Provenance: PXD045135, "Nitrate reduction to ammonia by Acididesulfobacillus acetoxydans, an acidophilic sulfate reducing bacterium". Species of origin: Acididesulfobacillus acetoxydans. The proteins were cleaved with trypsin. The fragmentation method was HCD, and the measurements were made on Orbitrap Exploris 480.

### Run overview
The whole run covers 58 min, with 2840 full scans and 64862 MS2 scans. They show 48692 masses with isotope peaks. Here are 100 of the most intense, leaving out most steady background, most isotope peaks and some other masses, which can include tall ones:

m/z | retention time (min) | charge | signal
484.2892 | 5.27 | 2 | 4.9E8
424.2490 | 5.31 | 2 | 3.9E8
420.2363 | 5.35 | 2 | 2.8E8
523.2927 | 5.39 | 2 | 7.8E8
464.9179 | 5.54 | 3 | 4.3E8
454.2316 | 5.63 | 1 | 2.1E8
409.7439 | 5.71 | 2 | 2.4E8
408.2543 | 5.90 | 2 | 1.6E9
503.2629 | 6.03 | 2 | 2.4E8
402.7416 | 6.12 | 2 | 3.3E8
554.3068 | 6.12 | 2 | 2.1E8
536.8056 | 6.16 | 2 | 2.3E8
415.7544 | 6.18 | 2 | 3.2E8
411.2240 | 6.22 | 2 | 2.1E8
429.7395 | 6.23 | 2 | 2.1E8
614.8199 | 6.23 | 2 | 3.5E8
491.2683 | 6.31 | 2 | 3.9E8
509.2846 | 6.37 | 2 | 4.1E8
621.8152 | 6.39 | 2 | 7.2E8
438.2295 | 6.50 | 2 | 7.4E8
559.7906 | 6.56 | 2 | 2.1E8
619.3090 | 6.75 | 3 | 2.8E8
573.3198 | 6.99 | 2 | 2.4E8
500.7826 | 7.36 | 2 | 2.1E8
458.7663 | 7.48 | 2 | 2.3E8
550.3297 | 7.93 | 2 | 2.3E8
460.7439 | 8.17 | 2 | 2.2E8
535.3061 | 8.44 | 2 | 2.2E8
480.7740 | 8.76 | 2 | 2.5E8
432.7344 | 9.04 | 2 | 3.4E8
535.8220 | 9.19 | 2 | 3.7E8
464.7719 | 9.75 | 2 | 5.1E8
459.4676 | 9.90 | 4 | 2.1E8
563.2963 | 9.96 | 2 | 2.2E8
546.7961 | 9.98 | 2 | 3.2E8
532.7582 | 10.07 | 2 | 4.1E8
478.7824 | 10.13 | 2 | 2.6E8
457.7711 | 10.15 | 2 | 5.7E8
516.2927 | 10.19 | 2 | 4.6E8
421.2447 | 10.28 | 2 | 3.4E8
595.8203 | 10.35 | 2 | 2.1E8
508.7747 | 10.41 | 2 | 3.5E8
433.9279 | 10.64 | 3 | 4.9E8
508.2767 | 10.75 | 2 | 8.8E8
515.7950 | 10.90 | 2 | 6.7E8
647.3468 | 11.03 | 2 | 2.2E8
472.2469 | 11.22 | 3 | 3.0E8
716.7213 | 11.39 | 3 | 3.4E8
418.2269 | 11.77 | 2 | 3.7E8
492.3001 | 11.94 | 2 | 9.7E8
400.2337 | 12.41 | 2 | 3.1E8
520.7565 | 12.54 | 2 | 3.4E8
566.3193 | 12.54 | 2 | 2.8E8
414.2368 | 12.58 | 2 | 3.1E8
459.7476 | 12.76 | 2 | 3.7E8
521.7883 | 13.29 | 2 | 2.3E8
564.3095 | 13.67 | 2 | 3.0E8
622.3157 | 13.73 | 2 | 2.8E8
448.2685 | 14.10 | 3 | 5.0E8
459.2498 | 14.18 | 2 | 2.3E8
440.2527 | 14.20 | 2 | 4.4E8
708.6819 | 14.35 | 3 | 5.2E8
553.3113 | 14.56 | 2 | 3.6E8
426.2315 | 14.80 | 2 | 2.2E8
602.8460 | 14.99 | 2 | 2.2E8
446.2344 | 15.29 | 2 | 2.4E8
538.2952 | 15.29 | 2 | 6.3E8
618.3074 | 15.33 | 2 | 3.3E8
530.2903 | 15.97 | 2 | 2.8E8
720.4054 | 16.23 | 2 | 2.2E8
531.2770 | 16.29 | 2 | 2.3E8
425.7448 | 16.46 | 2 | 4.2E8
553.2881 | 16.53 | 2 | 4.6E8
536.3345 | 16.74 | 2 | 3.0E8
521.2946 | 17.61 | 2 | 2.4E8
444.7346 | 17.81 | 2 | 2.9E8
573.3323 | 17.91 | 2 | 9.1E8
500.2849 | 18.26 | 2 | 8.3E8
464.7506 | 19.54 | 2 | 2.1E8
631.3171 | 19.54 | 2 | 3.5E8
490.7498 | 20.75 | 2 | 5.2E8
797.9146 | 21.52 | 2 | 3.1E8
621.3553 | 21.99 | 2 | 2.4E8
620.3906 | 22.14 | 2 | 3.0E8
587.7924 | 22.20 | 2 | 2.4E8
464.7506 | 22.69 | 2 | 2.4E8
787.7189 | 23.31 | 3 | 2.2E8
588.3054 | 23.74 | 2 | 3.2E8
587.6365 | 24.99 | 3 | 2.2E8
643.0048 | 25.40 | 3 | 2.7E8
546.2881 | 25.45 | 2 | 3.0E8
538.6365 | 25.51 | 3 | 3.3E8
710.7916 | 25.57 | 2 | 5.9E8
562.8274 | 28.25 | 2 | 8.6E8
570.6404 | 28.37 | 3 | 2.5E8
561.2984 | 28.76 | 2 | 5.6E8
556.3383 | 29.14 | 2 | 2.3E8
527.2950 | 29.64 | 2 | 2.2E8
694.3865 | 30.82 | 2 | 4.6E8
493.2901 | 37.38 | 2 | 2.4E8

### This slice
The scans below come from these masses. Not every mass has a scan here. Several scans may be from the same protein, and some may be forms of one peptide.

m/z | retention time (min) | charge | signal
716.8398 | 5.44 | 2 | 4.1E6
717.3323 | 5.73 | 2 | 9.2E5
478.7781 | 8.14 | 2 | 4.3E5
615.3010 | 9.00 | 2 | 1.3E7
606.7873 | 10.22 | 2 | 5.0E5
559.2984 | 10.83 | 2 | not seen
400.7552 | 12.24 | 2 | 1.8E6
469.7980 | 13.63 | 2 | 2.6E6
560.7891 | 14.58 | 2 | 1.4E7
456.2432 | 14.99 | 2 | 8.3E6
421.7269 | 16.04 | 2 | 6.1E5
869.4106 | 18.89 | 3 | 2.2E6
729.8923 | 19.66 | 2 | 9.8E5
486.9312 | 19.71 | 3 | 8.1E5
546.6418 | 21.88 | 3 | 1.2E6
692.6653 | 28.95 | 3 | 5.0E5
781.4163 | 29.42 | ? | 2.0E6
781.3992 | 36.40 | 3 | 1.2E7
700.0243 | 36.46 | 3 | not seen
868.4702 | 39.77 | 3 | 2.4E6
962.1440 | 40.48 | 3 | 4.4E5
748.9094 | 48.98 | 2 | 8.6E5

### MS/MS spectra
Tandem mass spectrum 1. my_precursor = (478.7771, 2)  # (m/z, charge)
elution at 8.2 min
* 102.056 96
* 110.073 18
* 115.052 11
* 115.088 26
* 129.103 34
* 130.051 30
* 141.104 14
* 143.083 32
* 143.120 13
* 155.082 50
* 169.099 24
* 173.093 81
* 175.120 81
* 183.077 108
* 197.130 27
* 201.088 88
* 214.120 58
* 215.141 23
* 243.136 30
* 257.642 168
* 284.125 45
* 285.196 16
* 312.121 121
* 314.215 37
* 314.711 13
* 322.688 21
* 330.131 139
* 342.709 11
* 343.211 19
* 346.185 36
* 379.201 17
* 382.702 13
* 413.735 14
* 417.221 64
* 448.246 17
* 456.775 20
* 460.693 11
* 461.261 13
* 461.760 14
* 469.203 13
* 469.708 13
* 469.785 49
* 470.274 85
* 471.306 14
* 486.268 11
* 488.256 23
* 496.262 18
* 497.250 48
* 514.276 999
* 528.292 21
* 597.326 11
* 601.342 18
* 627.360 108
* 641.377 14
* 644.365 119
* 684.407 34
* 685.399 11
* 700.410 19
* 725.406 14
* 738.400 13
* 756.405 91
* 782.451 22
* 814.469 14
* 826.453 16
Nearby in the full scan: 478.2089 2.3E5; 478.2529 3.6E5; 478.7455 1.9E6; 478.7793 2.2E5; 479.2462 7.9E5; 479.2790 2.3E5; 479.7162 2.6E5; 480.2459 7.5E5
Top candidate: AAAVPVATEK
Probability correct: 90%
Protein: Efflux transporter, RND family, MFP subunit (DEACI_0234, A0A8S0W1N3)
Assignments:
102.056 imm. E
115.088 a2
129.103 y1-18
143.083 b2
214.120 b3
322.688 y6^2
448.246 y4
644.365 y6
814.469 y8
Likely interfering peptide: EAELPAGNR [z=2] - y1 175.120, b2 201.088, b3 330.131, y3 346.185, y4 417.221, y5 514.276, y6 627.360, y7 756.405

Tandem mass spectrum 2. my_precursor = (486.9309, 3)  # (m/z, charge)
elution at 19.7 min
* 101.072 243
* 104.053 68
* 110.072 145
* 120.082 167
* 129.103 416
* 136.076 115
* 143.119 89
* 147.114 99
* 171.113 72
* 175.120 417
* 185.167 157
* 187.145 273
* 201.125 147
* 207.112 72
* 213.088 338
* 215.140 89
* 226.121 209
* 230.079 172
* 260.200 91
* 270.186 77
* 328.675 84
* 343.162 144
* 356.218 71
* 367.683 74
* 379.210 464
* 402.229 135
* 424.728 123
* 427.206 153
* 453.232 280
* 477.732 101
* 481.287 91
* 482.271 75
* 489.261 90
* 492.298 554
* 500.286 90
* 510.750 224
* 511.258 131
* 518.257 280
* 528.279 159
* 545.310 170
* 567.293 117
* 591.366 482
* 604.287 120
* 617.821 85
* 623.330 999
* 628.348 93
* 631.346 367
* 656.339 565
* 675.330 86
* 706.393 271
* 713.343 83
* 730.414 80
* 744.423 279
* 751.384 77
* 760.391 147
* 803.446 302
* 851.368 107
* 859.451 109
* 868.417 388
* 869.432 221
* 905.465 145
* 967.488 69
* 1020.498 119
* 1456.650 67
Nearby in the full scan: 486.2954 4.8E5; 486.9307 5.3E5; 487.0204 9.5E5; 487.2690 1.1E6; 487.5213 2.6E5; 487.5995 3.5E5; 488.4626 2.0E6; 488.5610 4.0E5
Top candidate: IREEQPDVIGFR
Probability correct: 99%
Protein: B12-binding domain protein (DEACI_1029, A0A8S0XAT8)
Assignments:
101.072 imm. Q
120.082 imm. F
175.120 y1
328.675 b5^2
379.210 y3
402.229 y7^2
492.298 y4
500.286 a4
511.258 b4-17
528.279 b4
591.366 y5
628.348 a5
656.339 b5
706.393 y6
803.446 y7
868.417 b7
967.488 b8
Likely interfering peptide: IKEIQVTLDGPQPVHDR [z=4] - y3 427.206, y5 623.330, y6 751.384, y8 905.465, y9 1020.498

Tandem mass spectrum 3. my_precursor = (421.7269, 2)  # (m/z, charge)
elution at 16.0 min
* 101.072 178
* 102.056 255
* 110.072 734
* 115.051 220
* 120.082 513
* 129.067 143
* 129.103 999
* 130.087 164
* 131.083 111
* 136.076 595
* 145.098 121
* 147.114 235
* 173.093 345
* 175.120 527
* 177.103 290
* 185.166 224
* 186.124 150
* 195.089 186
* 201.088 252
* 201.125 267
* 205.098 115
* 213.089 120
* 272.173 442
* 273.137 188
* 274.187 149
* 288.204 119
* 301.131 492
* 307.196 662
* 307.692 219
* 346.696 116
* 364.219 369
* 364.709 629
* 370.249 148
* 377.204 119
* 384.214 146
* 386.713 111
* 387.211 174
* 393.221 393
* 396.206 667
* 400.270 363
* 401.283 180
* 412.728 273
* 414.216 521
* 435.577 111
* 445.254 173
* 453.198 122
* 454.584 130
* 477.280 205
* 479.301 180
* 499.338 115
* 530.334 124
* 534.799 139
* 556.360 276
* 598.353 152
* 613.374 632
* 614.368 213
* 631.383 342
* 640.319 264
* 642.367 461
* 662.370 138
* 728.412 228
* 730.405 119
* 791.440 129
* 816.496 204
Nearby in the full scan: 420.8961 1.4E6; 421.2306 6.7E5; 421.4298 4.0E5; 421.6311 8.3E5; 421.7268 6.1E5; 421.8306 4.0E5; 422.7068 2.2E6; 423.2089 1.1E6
Top candidate: unassigned

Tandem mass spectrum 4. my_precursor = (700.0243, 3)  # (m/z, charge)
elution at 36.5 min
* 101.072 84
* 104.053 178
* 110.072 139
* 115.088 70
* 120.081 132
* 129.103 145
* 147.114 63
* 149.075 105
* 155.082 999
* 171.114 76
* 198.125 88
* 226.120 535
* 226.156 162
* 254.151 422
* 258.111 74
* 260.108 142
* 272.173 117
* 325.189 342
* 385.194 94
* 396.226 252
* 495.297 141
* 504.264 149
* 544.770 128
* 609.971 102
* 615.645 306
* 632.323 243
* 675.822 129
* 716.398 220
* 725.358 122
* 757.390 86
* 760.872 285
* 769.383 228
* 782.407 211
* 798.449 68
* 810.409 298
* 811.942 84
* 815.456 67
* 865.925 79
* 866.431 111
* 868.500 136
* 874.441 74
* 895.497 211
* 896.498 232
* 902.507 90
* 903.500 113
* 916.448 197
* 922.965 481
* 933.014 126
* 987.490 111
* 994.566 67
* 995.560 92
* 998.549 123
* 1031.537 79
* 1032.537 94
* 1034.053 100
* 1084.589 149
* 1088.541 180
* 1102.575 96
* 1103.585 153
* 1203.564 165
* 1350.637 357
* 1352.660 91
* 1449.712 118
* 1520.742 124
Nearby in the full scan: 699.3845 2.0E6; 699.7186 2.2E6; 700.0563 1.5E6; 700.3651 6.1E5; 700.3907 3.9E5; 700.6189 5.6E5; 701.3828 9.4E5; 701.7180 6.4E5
Top candidate: PGVPQVAVFDTAFHQTMPR
Probability correct: 99%
Protein: Acetate kinase (ackA, A0A8S0Y446)
Assignments:
101.072 imm. Q
104.053 imm. M
110.072 imm. H
120.081 imm. F
155.082 b2
171.114 int VA
198.125 int PQ-28
226.120 int PQ
226.156 a3
254.151 b3
272.173 y2
325.189 int VPQ
385.194 y6^2
396.226 int PQVA
495.297 int PQVAV
504.264 y4
544.770 y9^2
615.645 y16^3
632.323 y5
675.822 y11^2
725.358 y12^2
760.872 y13^2
769.383 y6
810.409 y14^2
865.925 y15-17^2
866.431 y15-17^2 isotope
874.441 y15^2
916.448 y7
922.965 y16^2
987.490 y8
1088.541 y9
1203.564 y10
1350.637 y11
1449.712 y12
1520.742 y13

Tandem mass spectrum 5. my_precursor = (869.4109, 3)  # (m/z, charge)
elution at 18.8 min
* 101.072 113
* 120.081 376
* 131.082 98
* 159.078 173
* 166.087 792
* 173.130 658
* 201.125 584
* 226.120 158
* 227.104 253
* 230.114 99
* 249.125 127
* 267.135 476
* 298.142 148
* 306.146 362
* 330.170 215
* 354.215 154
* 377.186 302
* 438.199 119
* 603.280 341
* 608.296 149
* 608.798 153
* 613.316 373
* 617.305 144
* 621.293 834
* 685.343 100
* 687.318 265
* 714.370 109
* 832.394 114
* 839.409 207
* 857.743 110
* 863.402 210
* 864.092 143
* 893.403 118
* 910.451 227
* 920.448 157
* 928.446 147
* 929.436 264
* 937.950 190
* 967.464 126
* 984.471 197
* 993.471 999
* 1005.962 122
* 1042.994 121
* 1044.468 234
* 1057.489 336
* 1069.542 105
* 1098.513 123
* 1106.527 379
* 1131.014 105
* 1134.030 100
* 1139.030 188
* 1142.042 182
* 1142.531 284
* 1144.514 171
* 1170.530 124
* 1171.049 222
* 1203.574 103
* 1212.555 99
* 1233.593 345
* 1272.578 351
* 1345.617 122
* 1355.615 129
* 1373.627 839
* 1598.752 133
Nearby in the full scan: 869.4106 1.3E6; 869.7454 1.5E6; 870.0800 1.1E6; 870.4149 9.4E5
Top candidate: SLEPERSEESQTPQKMQPEAGTF
Probability correct: 99%
Protein: Alpha,alpha-trehalose-phosphate synthase [UDP-forming] A (DEACI_1038, A0A8S0Y270)
Assignments:
101.072 imm. Q
120.081 imm. F
131.082 int GT-28
159.078 int GT
166.087 y1
173.130 a2
201.125 b2
226.120 int PQ
227.104 int EP
230.114 int QT
249.125 y2-18
267.135 y2
298.142 int PEA
306.146 y3-18
330.170 b3
354.215 int PQK
377.186 y4-18
603.280 y6-18
608.296 y11-18^2
608.798 y11-17^2
613.316 int PQKMQ
617.305 y11^2
621.293 y6
687.318 b12^2
863.402 precursor-18^3
920.448 b16-18^2
928.446 b8
929.436 b16^2
984.471 b17-18^2
993.471 b17^2
1057.489 b9
1106.527 b19^2
1139.030 y20^2
1142.042 b20^2
1144.514 b10
1212.555 b22-17^2
1233.593 y11
1272.578 b11
1355.615 b12-18
1373.627 b12
1598.752 b14

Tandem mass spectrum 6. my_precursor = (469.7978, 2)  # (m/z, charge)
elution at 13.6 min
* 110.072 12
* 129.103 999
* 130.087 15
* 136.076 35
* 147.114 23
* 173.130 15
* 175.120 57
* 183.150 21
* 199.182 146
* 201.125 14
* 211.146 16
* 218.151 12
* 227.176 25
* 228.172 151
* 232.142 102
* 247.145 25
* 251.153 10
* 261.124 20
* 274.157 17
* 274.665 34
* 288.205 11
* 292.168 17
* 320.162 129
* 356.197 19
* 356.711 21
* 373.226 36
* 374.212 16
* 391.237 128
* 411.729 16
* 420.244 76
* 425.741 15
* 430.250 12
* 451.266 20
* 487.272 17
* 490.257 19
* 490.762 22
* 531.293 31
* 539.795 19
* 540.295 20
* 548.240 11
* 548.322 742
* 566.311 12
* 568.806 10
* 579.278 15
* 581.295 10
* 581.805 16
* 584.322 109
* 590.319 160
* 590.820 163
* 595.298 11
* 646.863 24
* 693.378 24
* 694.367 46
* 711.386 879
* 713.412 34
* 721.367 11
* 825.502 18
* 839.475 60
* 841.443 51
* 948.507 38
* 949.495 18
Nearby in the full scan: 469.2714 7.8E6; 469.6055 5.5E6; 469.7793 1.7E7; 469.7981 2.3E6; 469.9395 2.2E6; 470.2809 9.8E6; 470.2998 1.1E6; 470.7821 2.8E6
Top candidate: LIKPGPWK
Probability correct: 90%
Protein: B12-binding domain protein (DEACI_1029, A0A8S0XAT8)
Assignments:
129.103 y1-18
130.087 y1-17
147.114 y1
199.182 a2
218.151 b4-17^2
227.176 b2
356.711 y6^2
430.250 y3
487.272 y4
584.322 y5
825.502 y7
Likely interfering peptide: VKYPYIR [z=2] - y1 175.120, b2 228.172, y2 288.205, b3 391.237, y3 451.266, y4 548.322, y5 711.386

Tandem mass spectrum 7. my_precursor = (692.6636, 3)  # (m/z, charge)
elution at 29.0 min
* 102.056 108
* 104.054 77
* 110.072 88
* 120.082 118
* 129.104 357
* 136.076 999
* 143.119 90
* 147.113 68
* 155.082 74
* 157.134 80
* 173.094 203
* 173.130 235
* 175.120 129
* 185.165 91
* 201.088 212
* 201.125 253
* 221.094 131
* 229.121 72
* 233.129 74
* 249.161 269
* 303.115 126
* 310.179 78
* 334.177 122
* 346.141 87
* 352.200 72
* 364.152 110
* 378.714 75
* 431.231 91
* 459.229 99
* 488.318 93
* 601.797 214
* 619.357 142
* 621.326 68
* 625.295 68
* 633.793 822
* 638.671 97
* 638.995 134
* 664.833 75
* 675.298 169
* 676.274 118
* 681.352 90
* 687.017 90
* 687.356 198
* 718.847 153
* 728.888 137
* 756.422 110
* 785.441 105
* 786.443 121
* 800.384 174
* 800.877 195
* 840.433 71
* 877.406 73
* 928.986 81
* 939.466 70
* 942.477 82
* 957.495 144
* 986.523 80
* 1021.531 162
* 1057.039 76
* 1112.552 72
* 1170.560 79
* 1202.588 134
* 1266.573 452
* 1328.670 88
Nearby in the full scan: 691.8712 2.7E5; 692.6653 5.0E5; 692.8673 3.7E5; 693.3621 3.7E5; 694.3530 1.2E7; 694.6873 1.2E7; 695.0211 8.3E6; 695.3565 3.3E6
Top candidate: EAYIYGLPYEM[Oxidation]YEKYK
Probability correct: 99%
Protein: Acetate kinase (ackA, A0A8S0Y446)
Assignments:
102.056 a1
104.054 imm. M
129.104 y1-18
136.076 imm. Y
147.113 y1
173.094 a2
201.088 b2
310.179 y2
334.177 int IYG
346.141 b3-18
364.152 b3
431.231 int YGLP
459.229 b4-18
601.797 y9-64^2
633.793 y9^2
718.847 y11^2
800.384 y12^2
877.406 y6
1266.573 y9

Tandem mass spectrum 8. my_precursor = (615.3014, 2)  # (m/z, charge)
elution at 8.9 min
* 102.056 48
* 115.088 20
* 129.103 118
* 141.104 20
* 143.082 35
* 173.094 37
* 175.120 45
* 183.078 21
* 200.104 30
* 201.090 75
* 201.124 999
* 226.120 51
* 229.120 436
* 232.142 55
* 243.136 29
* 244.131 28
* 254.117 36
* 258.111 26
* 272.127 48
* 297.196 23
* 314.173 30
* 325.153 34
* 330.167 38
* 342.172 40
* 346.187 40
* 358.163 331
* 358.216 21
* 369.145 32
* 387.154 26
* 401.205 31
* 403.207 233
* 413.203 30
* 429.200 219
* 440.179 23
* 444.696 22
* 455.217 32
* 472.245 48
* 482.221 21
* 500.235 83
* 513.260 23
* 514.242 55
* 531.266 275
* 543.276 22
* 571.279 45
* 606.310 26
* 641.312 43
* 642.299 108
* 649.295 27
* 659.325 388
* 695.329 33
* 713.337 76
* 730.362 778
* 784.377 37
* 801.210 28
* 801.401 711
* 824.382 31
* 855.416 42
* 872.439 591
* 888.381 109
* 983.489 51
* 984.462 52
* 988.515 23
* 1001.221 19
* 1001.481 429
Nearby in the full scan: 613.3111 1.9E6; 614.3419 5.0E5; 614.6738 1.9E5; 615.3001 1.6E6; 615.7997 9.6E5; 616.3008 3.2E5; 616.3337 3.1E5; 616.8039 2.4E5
Top candidate: DIEAAAQQGNGR
Probability correct: 99%
Protein: Acetate kinase (ackA, A0A8S0Y446)
Assignments:
102.056 imm. E
115.088 int AA-28
143.082 int AA
175.120 y1
200.104 int AQ
201.124 a2
229.120 b2
232.142 y2
243.136 int IE
254.117 int EAA-18
272.127 int EAA
314.173 int IEA
330.167 y6^2
346.187 y3
358.163 b3
401.205 y8^2
403.207 y4
429.200 b4
472.245 a5
500.235 b5
514.242 y5-17
531.266 y5
571.279 b6
642.299 y6-17
659.325 y6
713.337 y7-17
730.362 y7
784.377 y8-17
801.401 y8
855.416 y9-17
872.439 y9
984.462 y10-17
1001.481 y10

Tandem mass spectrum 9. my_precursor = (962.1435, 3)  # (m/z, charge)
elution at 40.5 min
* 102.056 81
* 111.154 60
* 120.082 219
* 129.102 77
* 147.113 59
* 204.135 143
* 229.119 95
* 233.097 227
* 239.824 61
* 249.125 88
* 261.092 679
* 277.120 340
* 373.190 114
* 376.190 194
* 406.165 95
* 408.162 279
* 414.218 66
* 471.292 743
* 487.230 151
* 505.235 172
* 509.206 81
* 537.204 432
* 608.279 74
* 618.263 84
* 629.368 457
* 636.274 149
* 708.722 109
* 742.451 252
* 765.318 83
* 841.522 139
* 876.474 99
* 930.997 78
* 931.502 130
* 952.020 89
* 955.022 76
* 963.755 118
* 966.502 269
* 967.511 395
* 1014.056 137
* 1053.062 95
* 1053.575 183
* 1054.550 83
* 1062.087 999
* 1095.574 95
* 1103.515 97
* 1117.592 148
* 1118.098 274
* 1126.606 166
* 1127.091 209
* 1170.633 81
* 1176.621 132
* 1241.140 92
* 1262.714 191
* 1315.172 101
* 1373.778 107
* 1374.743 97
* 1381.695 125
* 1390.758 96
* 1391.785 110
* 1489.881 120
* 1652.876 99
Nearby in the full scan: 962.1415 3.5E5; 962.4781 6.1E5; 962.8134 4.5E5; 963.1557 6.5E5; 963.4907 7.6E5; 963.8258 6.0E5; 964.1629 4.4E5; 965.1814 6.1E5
Top candidate: no peptide assigned

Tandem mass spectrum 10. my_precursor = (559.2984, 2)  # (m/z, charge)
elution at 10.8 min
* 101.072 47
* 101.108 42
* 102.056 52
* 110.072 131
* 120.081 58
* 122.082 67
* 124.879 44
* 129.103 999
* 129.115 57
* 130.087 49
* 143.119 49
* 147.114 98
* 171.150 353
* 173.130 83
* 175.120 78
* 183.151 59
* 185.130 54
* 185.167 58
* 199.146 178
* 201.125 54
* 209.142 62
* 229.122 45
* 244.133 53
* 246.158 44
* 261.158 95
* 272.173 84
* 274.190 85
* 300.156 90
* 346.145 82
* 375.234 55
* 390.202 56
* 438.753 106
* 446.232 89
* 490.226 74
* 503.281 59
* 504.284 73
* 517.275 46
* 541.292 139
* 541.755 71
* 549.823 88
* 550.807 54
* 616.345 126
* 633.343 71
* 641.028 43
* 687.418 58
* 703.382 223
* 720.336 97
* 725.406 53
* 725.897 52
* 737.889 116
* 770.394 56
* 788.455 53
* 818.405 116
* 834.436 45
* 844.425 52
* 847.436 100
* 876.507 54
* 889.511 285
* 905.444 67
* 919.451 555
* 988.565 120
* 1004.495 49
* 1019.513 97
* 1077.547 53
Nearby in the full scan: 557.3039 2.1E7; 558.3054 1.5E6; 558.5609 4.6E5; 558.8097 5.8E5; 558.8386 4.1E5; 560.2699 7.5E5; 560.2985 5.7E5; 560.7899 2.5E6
Top candidate: VVTDSGIAEAR
Probability correct: 99%
Protein: ROK family (DEACI_3304, A0A8S0Y404)
Assignments:
102.056 imm. E
129.115 imm. R
171.150 a2
175.120 y1
199.146 b2
246.158 y2
446.232 y4
616.345 y6
703.382 y7
818.405 y8
919.451 y9

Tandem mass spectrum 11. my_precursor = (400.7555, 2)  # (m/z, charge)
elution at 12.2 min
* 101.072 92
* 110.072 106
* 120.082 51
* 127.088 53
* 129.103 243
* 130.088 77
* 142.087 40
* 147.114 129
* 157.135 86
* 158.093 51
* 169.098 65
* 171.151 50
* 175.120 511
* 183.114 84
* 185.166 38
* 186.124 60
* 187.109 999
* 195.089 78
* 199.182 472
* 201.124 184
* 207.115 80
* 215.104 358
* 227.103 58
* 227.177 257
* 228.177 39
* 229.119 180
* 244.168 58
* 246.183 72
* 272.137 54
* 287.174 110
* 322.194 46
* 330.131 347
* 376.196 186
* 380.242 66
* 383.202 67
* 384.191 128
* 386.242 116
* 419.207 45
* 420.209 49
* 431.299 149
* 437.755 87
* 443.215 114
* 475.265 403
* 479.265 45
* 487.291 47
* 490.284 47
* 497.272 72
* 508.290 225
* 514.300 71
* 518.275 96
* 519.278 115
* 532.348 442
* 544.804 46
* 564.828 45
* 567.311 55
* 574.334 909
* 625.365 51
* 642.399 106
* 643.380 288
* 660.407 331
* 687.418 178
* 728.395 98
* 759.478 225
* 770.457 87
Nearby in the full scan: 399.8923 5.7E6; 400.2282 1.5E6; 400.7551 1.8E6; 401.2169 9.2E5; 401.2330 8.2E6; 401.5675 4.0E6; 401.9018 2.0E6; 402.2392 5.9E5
Top candidate: LLVVSNR
Probability correct: 99%
Protein: Alpha,alpha-trehalose-phosphate synthase [UDP-forming] A (DEACI_1038, A0A8S0Y270)
Assignments:
158.093 y1-17
175.120 y1
199.182 a2
227.177 b2
272.137 y2-17
376.196 y3
475.265 y4
574.334 y5
687.418 y6
Likely interfering peptide: IDVDVQTGKVK [z=3] - y1 147.114, b2 229.119, y2 246.183, y4 431.299, b4 443.215, y5 532.348, y6 660.407, y7 759.478

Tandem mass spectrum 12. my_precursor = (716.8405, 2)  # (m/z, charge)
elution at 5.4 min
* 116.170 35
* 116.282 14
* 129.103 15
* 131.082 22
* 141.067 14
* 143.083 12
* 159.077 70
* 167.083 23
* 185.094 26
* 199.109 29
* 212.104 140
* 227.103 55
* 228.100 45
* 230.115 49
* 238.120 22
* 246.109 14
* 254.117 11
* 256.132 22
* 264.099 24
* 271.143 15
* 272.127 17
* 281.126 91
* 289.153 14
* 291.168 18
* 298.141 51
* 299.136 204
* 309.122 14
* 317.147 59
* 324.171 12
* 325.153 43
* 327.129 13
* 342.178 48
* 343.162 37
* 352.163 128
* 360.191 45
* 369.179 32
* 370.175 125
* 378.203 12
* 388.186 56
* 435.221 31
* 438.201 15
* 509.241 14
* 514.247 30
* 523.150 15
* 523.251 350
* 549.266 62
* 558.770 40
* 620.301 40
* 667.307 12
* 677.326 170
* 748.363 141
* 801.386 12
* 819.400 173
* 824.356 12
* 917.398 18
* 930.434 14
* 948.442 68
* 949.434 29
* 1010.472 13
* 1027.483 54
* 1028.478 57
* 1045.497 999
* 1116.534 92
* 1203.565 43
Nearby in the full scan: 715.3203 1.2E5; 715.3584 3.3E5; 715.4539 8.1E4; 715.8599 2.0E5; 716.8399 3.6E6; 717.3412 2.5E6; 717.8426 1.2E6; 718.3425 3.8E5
Top candidate: ASASAPEAAGANGSSGK
Probability correct: 99%
Protein: Efflux transporter, RND family, MFP subunit (DEACI_0234, A0A8S0W1N3)
Assignments:
129.103 y1-18
131.082 a2
141.067 b2-18
143.083 int AA
159.077 b2
199.109 int PE-28
212.104 b3-18
227.103 int PE
228.100 int SAS-18
230.115 b3
238.120 int SAP-18
246.109 int SAS
254.117 int EAA-18
256.132 int SAP
271.143 int AAGA
272.127 int EAA
289.153 a4
291.168 y3
298.141 int APE
299.136 b4-18
317.147 b4
360.191 y4-18
369.179 int APEA
370.175 b5-18
378.203 y4
388.186 b5
435.221 y5
514.247 y12-18^2
523.251 y12^2
549.266 y6
558.770 y13^2
620.301 y7
667.307 b8-18
677.326 y8
748.363 y9
801.386 y10-18
819.400 y10
930.434 y11-18
948.442 y11
1027.483 y12-18
1028.478 y12-17
1045.497 y12
1116.534 y13
1203.565 y14

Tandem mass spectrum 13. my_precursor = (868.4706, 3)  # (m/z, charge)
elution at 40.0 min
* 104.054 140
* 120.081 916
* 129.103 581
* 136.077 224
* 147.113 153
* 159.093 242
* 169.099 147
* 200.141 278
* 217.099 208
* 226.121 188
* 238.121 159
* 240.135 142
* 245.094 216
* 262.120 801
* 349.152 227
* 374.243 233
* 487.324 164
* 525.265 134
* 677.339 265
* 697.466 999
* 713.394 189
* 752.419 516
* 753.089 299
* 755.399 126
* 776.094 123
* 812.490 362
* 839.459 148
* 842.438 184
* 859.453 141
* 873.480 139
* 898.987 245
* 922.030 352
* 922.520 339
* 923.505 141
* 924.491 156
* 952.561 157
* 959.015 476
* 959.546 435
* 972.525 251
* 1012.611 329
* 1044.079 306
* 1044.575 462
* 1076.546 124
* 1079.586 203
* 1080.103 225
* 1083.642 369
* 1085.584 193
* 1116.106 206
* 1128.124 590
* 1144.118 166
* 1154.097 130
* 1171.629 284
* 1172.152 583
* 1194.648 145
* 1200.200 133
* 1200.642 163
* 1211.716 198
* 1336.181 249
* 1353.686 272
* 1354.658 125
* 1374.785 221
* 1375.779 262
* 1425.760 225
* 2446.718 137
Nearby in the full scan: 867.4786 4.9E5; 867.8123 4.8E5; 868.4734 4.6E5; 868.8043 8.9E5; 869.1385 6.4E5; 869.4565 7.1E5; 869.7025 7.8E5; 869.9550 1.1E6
Top candidate: FNSPAGLADVEKYQASLDPILGGLK
Probability correct: 99%
Protein: Alpha,alpha-trehalose-phosphate synthase [UDP-forming] A (DEACI_1038, A0A8S0Y270)
Assignments:
120.081 imm. F
129.103 y1-18
136.077 imm. Y
147.113 y1
169.099 int PA
226.121 int PAG
245.094 b2-17
262.120 b2
349.152 b3
374.243 y4
487.324 y5
525.265 int PAGLAD
697.466 y7
752.419 y22^3
812.490 y8
923.505 y17^2
959.015 y18^2
1012.611 y10
1044.079 y20^2
1044.575 y20^2 isotope
1079.586 y21^2
1083.642 y11
1128.124 y22^2
1171.629 y23^2
1211.716 y12
1374.785 y13
1375.779 y13 isotope

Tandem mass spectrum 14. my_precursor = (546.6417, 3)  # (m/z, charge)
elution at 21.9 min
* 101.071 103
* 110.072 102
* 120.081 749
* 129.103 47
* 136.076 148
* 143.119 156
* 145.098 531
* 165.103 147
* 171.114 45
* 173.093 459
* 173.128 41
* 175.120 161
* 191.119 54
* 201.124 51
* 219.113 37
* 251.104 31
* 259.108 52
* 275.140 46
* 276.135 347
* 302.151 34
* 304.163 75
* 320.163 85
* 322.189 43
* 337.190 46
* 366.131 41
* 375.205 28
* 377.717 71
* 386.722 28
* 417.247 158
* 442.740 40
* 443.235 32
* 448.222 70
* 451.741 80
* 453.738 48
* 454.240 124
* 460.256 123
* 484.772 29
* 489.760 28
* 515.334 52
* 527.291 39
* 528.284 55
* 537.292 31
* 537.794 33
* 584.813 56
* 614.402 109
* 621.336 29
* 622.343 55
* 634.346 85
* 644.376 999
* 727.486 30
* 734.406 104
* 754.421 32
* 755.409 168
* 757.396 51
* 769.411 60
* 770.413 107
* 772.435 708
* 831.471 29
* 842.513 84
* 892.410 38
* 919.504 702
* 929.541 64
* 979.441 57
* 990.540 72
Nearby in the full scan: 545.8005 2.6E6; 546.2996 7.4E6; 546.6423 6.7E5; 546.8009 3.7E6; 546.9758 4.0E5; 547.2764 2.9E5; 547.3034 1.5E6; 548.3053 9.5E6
Top candidate: GLSLVAEHGIWAKEK
Probability correct: 70%
Runners-up: none of these (confidence 30%)
Protein: Alpha,alpha-trehalose-phosphate synthase [UDP-forming] A (DEACI_1038, A0A8S0Y270), if the peptide is right
Assignments:
110.072 imm. H
129.103 y1-18
143.119 a2
171.114 b2
484.772 y8^2
584.813 y10^2
634.346 y11^2
734.406 y13^2
831.471 y7
Likely interfering peptide: TAFQVQLER [z=2] - b2 173.093, y1 175.120, y2 304.163, b3 320.163, y3 417.247, b4 448.222, y5 644.376, y6 772.435, y7 919.504, y8 990.540

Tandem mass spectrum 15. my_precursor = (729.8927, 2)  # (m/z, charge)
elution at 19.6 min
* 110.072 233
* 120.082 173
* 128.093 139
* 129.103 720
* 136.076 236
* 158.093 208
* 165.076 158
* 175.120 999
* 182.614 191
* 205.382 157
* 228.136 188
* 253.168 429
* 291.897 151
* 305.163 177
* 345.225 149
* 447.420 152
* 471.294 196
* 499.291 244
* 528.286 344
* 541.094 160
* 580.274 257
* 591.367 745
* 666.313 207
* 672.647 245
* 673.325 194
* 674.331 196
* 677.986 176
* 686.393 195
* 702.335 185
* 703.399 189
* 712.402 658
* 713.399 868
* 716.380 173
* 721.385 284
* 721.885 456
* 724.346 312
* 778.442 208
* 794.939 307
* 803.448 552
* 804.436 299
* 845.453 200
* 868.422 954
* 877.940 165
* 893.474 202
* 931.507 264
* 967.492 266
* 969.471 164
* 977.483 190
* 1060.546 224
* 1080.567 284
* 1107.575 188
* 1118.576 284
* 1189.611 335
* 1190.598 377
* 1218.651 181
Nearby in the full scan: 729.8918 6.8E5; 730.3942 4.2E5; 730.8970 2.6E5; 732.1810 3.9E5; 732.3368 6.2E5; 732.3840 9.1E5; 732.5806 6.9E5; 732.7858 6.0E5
Same neutral mass as scan 2, in a different charge state and at about the same time. Shared peaks include that scan's b4, b7, b8, y1, y5 and y7.
Top candidate: IREEQPDVIGFR
Probability correct: 99%
Protein: B12-binding domain protein (DEACI_1029, A0A8S0XAT8)
Assignments:
120.082 imm. F
158.093 y1-17
175.120 y1
253.168 b2-17
305.163 y2-17
528.286 b4
591.367 y5
721.385 precursor-17^2
721.885 precursor-17^2 isotope
803.448 y7
868.422 b7
931.507 y8
967.492 b8
1060.546 y9
1080.567 b9

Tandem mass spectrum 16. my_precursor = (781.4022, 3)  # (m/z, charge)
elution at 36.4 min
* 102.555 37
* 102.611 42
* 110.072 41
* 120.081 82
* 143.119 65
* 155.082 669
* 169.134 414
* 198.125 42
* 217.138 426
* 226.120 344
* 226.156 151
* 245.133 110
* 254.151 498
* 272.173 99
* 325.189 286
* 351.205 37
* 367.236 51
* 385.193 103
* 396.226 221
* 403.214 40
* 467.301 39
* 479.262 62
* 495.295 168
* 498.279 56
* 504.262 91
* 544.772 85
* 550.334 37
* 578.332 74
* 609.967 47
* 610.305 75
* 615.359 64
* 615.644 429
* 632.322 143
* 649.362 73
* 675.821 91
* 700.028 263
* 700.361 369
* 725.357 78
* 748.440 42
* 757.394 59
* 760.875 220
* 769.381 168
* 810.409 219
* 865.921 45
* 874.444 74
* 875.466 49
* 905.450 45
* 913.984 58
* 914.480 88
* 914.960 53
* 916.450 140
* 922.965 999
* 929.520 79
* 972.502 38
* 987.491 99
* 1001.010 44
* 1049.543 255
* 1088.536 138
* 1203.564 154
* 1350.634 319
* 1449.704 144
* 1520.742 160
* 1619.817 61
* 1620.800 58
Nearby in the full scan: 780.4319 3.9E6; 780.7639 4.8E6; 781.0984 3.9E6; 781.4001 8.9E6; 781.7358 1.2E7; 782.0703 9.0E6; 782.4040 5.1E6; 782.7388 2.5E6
Against scan 4, the neutral mass is about 244.13 Da heavier. The peaks in common include scan 4's y11^2, y12, y12^2, y13, y13^2, y14^2, y15^2 and y16^2. Moved by the same mass: that scan's b3 to 498.279 (b5 here).
Top candidate: LMPGVPQVAVFDTAFHQTMPR
Probability correct: 99%
Protein: Acetate kinase (ackA, A0A8S0Y446)
Assignments:
110.072 imm. H
120.081 imm. F
155.082 int PG
198.125 int PQ-28
217.138 a2
226.120 int PQ
245.133 b2
254.151 int PGV
272.173 y2
325.189 int VPQ
351.205 int PGVP
385.193 y6^2
396.226 int PQVA
403.214 y3
479.262 int PGVPQ
495.295 int PQVAV
498.279 b5
504.262 y4
544.772 y9^2
578.332 int PGVPQV
632.322 y5
675.821 y11^2
700.028 y19^3
700.361 y19^3 isotope
725.357 y12^2
760.875 y13^2
769.381 y6
810.409 y14^2
865.921 y15-17^2
874.444 y15^2
916.450 y7
922.965 y16^2
972.502 y17^2
987.491 y8
1001.010 y18^2
1049.543 y19^2
1088.536 y9
1203.564 y10
1350.634 y11
1449.704 y12
1520.742 y13
1619.817 y14

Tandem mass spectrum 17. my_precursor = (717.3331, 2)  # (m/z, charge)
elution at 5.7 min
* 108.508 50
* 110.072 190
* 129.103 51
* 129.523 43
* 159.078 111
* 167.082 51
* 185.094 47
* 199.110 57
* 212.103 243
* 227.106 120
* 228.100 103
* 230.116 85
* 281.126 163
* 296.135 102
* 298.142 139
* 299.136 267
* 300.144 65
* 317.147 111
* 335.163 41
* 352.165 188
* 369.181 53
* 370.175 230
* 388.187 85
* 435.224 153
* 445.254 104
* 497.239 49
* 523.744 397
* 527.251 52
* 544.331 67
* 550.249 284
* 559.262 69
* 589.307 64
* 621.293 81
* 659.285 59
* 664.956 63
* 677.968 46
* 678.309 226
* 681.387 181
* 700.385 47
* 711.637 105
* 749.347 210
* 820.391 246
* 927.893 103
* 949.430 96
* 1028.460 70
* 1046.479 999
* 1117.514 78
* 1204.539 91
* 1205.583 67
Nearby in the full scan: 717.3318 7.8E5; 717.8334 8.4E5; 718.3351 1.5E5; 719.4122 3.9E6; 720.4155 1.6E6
Against scan 12, this peptide measures about 0.99 Da heavier. Recurring here: scan 12's b2, b3, b4, b5 and y5. Shifted by that mass: that scan's y6 to 550.249, y7 to 621.293, y8 to 678.309, y9 to 749.347, y10 to 820.391.
Top candidate: ASASAPEAAGAN[Deamidated]GSSGK
Probability correct: 99%
Protein: Efflux transporter, RND family, MFP subunit (DEACI_0234, A0A8S0W1N3)
Assignments:
129.103 y1-18
159.078 b2
199.110 int PE-28
212.103 b3-18
227.106 int PE
230.116 b3
298.142 int APE
299.136 b4-18
317.147 b4
369.181 int APEA
370.175 b5-18
388.187 b5
435.224 y5
497.239 int PEAAGA
523.744 y12^2
550.249 y6
559.262 y13^2
621.293 y7
678.309 y8
749.347 y9
820.391 y10
949.430 y11
1028.460 y12-18
1046.479 y12
1117.514 y13
1204.539 y14

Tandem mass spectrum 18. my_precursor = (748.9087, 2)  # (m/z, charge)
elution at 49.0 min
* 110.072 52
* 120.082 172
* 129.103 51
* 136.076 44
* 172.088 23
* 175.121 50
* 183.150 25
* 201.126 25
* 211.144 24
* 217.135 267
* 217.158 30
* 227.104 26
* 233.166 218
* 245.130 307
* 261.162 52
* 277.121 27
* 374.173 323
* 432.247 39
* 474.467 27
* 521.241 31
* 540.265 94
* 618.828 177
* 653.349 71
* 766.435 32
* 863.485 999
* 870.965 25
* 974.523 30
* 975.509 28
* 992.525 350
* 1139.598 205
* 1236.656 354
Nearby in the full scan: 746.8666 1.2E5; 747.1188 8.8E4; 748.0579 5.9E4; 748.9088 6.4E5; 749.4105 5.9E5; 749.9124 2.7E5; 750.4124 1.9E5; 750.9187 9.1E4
Top candidate: FLPFEPLLAMYR
Probability correct: 99%
Protein: Alpha,alpha-trehalose-phosphate synthase [UDP-forming] A (DEACI_1038, A0A8S0Y270)
Assignments:
120.082 imm. F
136.076 imm. Y
175.121 y1
183.150 int LP-28
211.144 int LP
217.135 int PF-28
227.104 int EP
233.166 a2
245.130 int PF
261.162 b2
277.121 int FE
374.173 int PFE
432.247 y7^2
540.265 y4
618.828 y10^2
653.349 y5
766.435 y6
863.485 y7
974.523 y8-18
975.509 y8-17
992.525 y8
1139.598 y9
1236.656 y10

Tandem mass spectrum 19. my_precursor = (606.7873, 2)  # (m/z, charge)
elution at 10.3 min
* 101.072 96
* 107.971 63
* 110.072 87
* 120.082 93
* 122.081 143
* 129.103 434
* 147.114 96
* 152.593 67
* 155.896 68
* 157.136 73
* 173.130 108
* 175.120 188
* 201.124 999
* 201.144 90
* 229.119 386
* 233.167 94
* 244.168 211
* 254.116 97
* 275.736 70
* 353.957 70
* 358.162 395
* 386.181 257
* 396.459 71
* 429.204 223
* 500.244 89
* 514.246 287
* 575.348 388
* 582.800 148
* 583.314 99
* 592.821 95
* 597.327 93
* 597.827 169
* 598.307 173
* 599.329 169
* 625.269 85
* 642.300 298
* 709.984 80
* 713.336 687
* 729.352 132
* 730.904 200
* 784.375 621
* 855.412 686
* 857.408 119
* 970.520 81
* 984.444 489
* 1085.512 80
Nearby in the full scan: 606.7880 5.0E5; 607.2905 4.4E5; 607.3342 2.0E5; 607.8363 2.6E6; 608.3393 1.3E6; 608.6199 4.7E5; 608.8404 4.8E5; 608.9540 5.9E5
Compared with scan 8, the neutral mass is about 17.03 Da lighter. Shared peaks include scan 8's b2, b3, b4, b5 and y1. Moved by the same mass: scan 8's y4 to 386.181, y5 to 514.246, y6 to 642.300, y7 to 713.336, y8 to 784.375.
Top candidate: DIEAAAQQGN[Ammonia-loss]GR
Probability correct: 70%
Runners-up: none of these (confidence 30%)
Protein: Acetate kinase (ackA, A0A8S0Y446), if the peptide is right
Assignments:
101.072 imm. Q
175.120 y1
201.124 a2
229.119 b2
358.162 b3
386.181 y4
429.204 b4
500.244 b5
514.246 y5
625.269 y6-17
642.300 y6
713.336 y7
784.375 y8
855.412 y9
984.444 y10

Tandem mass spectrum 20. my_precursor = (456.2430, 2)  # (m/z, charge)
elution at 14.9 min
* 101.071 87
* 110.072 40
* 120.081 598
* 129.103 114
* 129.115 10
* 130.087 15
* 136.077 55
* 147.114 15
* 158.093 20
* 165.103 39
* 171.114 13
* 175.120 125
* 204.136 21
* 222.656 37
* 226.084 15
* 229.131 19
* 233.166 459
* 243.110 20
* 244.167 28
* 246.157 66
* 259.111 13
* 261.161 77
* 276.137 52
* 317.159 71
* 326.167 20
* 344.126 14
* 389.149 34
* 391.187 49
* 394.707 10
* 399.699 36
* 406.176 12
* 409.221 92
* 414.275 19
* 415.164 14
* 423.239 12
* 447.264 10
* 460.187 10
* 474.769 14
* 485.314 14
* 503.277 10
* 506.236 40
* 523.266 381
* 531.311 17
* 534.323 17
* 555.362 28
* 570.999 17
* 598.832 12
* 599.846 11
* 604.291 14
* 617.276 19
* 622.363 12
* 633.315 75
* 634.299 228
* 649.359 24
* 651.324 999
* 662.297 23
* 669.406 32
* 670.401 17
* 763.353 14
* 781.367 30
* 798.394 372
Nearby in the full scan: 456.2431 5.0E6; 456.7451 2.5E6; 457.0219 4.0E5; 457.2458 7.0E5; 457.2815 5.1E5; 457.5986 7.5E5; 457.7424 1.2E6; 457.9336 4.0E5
Top candidate: LFQNYAR
Probability correct: 99%
Protein: Alpha,alpha-trehalose-phosphate synthase [UDP-forming] A (DEACI_1038, A0A8S0Y270)
Assignments:
101.071 imm. Q
120.081 imm. F
129.115 imm. R
136.077 imm. Y
158.093 y1-17
175.120 y1
229.131 y2-17
233.166 a2
243.110 int QN
246.157 y2
261.161 b2
276.137 int FQ
326.167 y5^2
391.187 y6-17^2
399.699 y6^2
406.176 int QNY
409.221 y3
506.236 y4-17
523.266 y4
634.299 y5-17
651.324 y5
781.367 y6-17
798.394 y6

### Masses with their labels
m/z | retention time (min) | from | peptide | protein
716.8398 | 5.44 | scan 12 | ASASAPEAAGANGSSGK | Efflux transporter, RND family, MFP subunit (A0A8S0W1N3)
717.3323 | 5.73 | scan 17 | ASASAPEAAGAN[Deamidated]GSSGK | Efflux transporter, RND family, MFP subunit (A0A8S0W1N3)
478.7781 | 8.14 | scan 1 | AAAVPVATEK | Efflux transporter, RND family, MFP subunit (A0A8S0W1N3)
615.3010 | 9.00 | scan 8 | DIEAAAQQGNGR | ackA
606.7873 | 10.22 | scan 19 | DIEAAAQQGN[Ammonia-loss]GR (uncertain) | ackA, if the peptide is right
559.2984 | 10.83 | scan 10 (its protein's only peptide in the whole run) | VVTDSGIAEAR | ROK family (A0A8S0Y404) (rests on one peptide)
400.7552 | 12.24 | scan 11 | LLVVSNR | Alpha,alpha-trehalose-phosphate synthase [UDP-forming] A (A0A8S0Y270)
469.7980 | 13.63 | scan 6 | LIKPGPWK | B12-binding domain protein (A0A8S0XAT8)
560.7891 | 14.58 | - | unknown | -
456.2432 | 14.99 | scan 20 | LFQNYAR | Alpha,alpha-trehalose-phosphate synthase [UDP-forming] A (A0A8S0Y270)
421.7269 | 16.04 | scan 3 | unknown | -
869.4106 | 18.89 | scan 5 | SLEPERSEESQTPQKMQPEAGTF | Alpha,alpha-trehalose-phosphate synthase [UDP-forming] A (A0A8S0Y270)
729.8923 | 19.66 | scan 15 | IREEQPDVIGFR | B12-binding domain protein (A0A8S0XAT8)
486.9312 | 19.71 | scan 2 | IREEQPDVIGFR | B12-binding domain protein (A0A8S0XAT8)
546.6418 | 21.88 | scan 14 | GLSLVAEHGIWAKEK (uncertain) | Alpha,alpha-trehalose-phosphate synthase [UDP-forming] A (A0A8S0Y270), if the peptide is right
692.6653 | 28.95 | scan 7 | EAYIYGLPYEM[Oxidation]YEKYK | ackA
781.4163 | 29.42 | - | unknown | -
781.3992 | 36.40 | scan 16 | LMPGVPQVAVFDTAFHQTMPR | ackA
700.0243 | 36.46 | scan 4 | PGVPQVAVFDTAFHQTMPR | ackA
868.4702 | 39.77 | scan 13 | FNSPAGLADVEKYQASLDPILGGLK | Alpha,alpha-trehalose-phosphate synthase [UDP-forming] A (A0A8S0Y270)
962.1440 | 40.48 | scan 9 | unknown | -
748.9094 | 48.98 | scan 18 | FLPFEPLLAMYR | Alpha,alpha-trehalose-phosphate synthase [UDP-forming] A (A0A8S0Y270)

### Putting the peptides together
- Scans 1, 12 and 17: 2 peptides of Efflux transporter, RND family, MFP subunit (DEACI_0234, A0A8S0W1N3). These scans cover residues 72-81 and 625-641 of its 641 residues.
- Scans 2, 6 and 15: 2 peptides of B12-binding domain protein (DEACI_1029, A0A8S0XAT8). These scans cover residues 62-73 and 403-410 of its 461 residues.
- Scans 4, 7, 8 and 16: 4 peptides of Acetate kinase (ackA, A0A8S0Y446). These scans cover residues 137-173 and 286-297 of its 399 residues. Scan 19 may belong here too.
- Scans 5, 11, 13, 18 and 20: 5 peptides of Alpha,alpha-trehalose-phosphate synthase [UDP-forming] A (DEACI_1038, A0A8S0Y270). These scans cover residues 3-9, 250-274, 357-368, 503-509 and 743-765 of its 765 residues. Scan 14 may belong here too.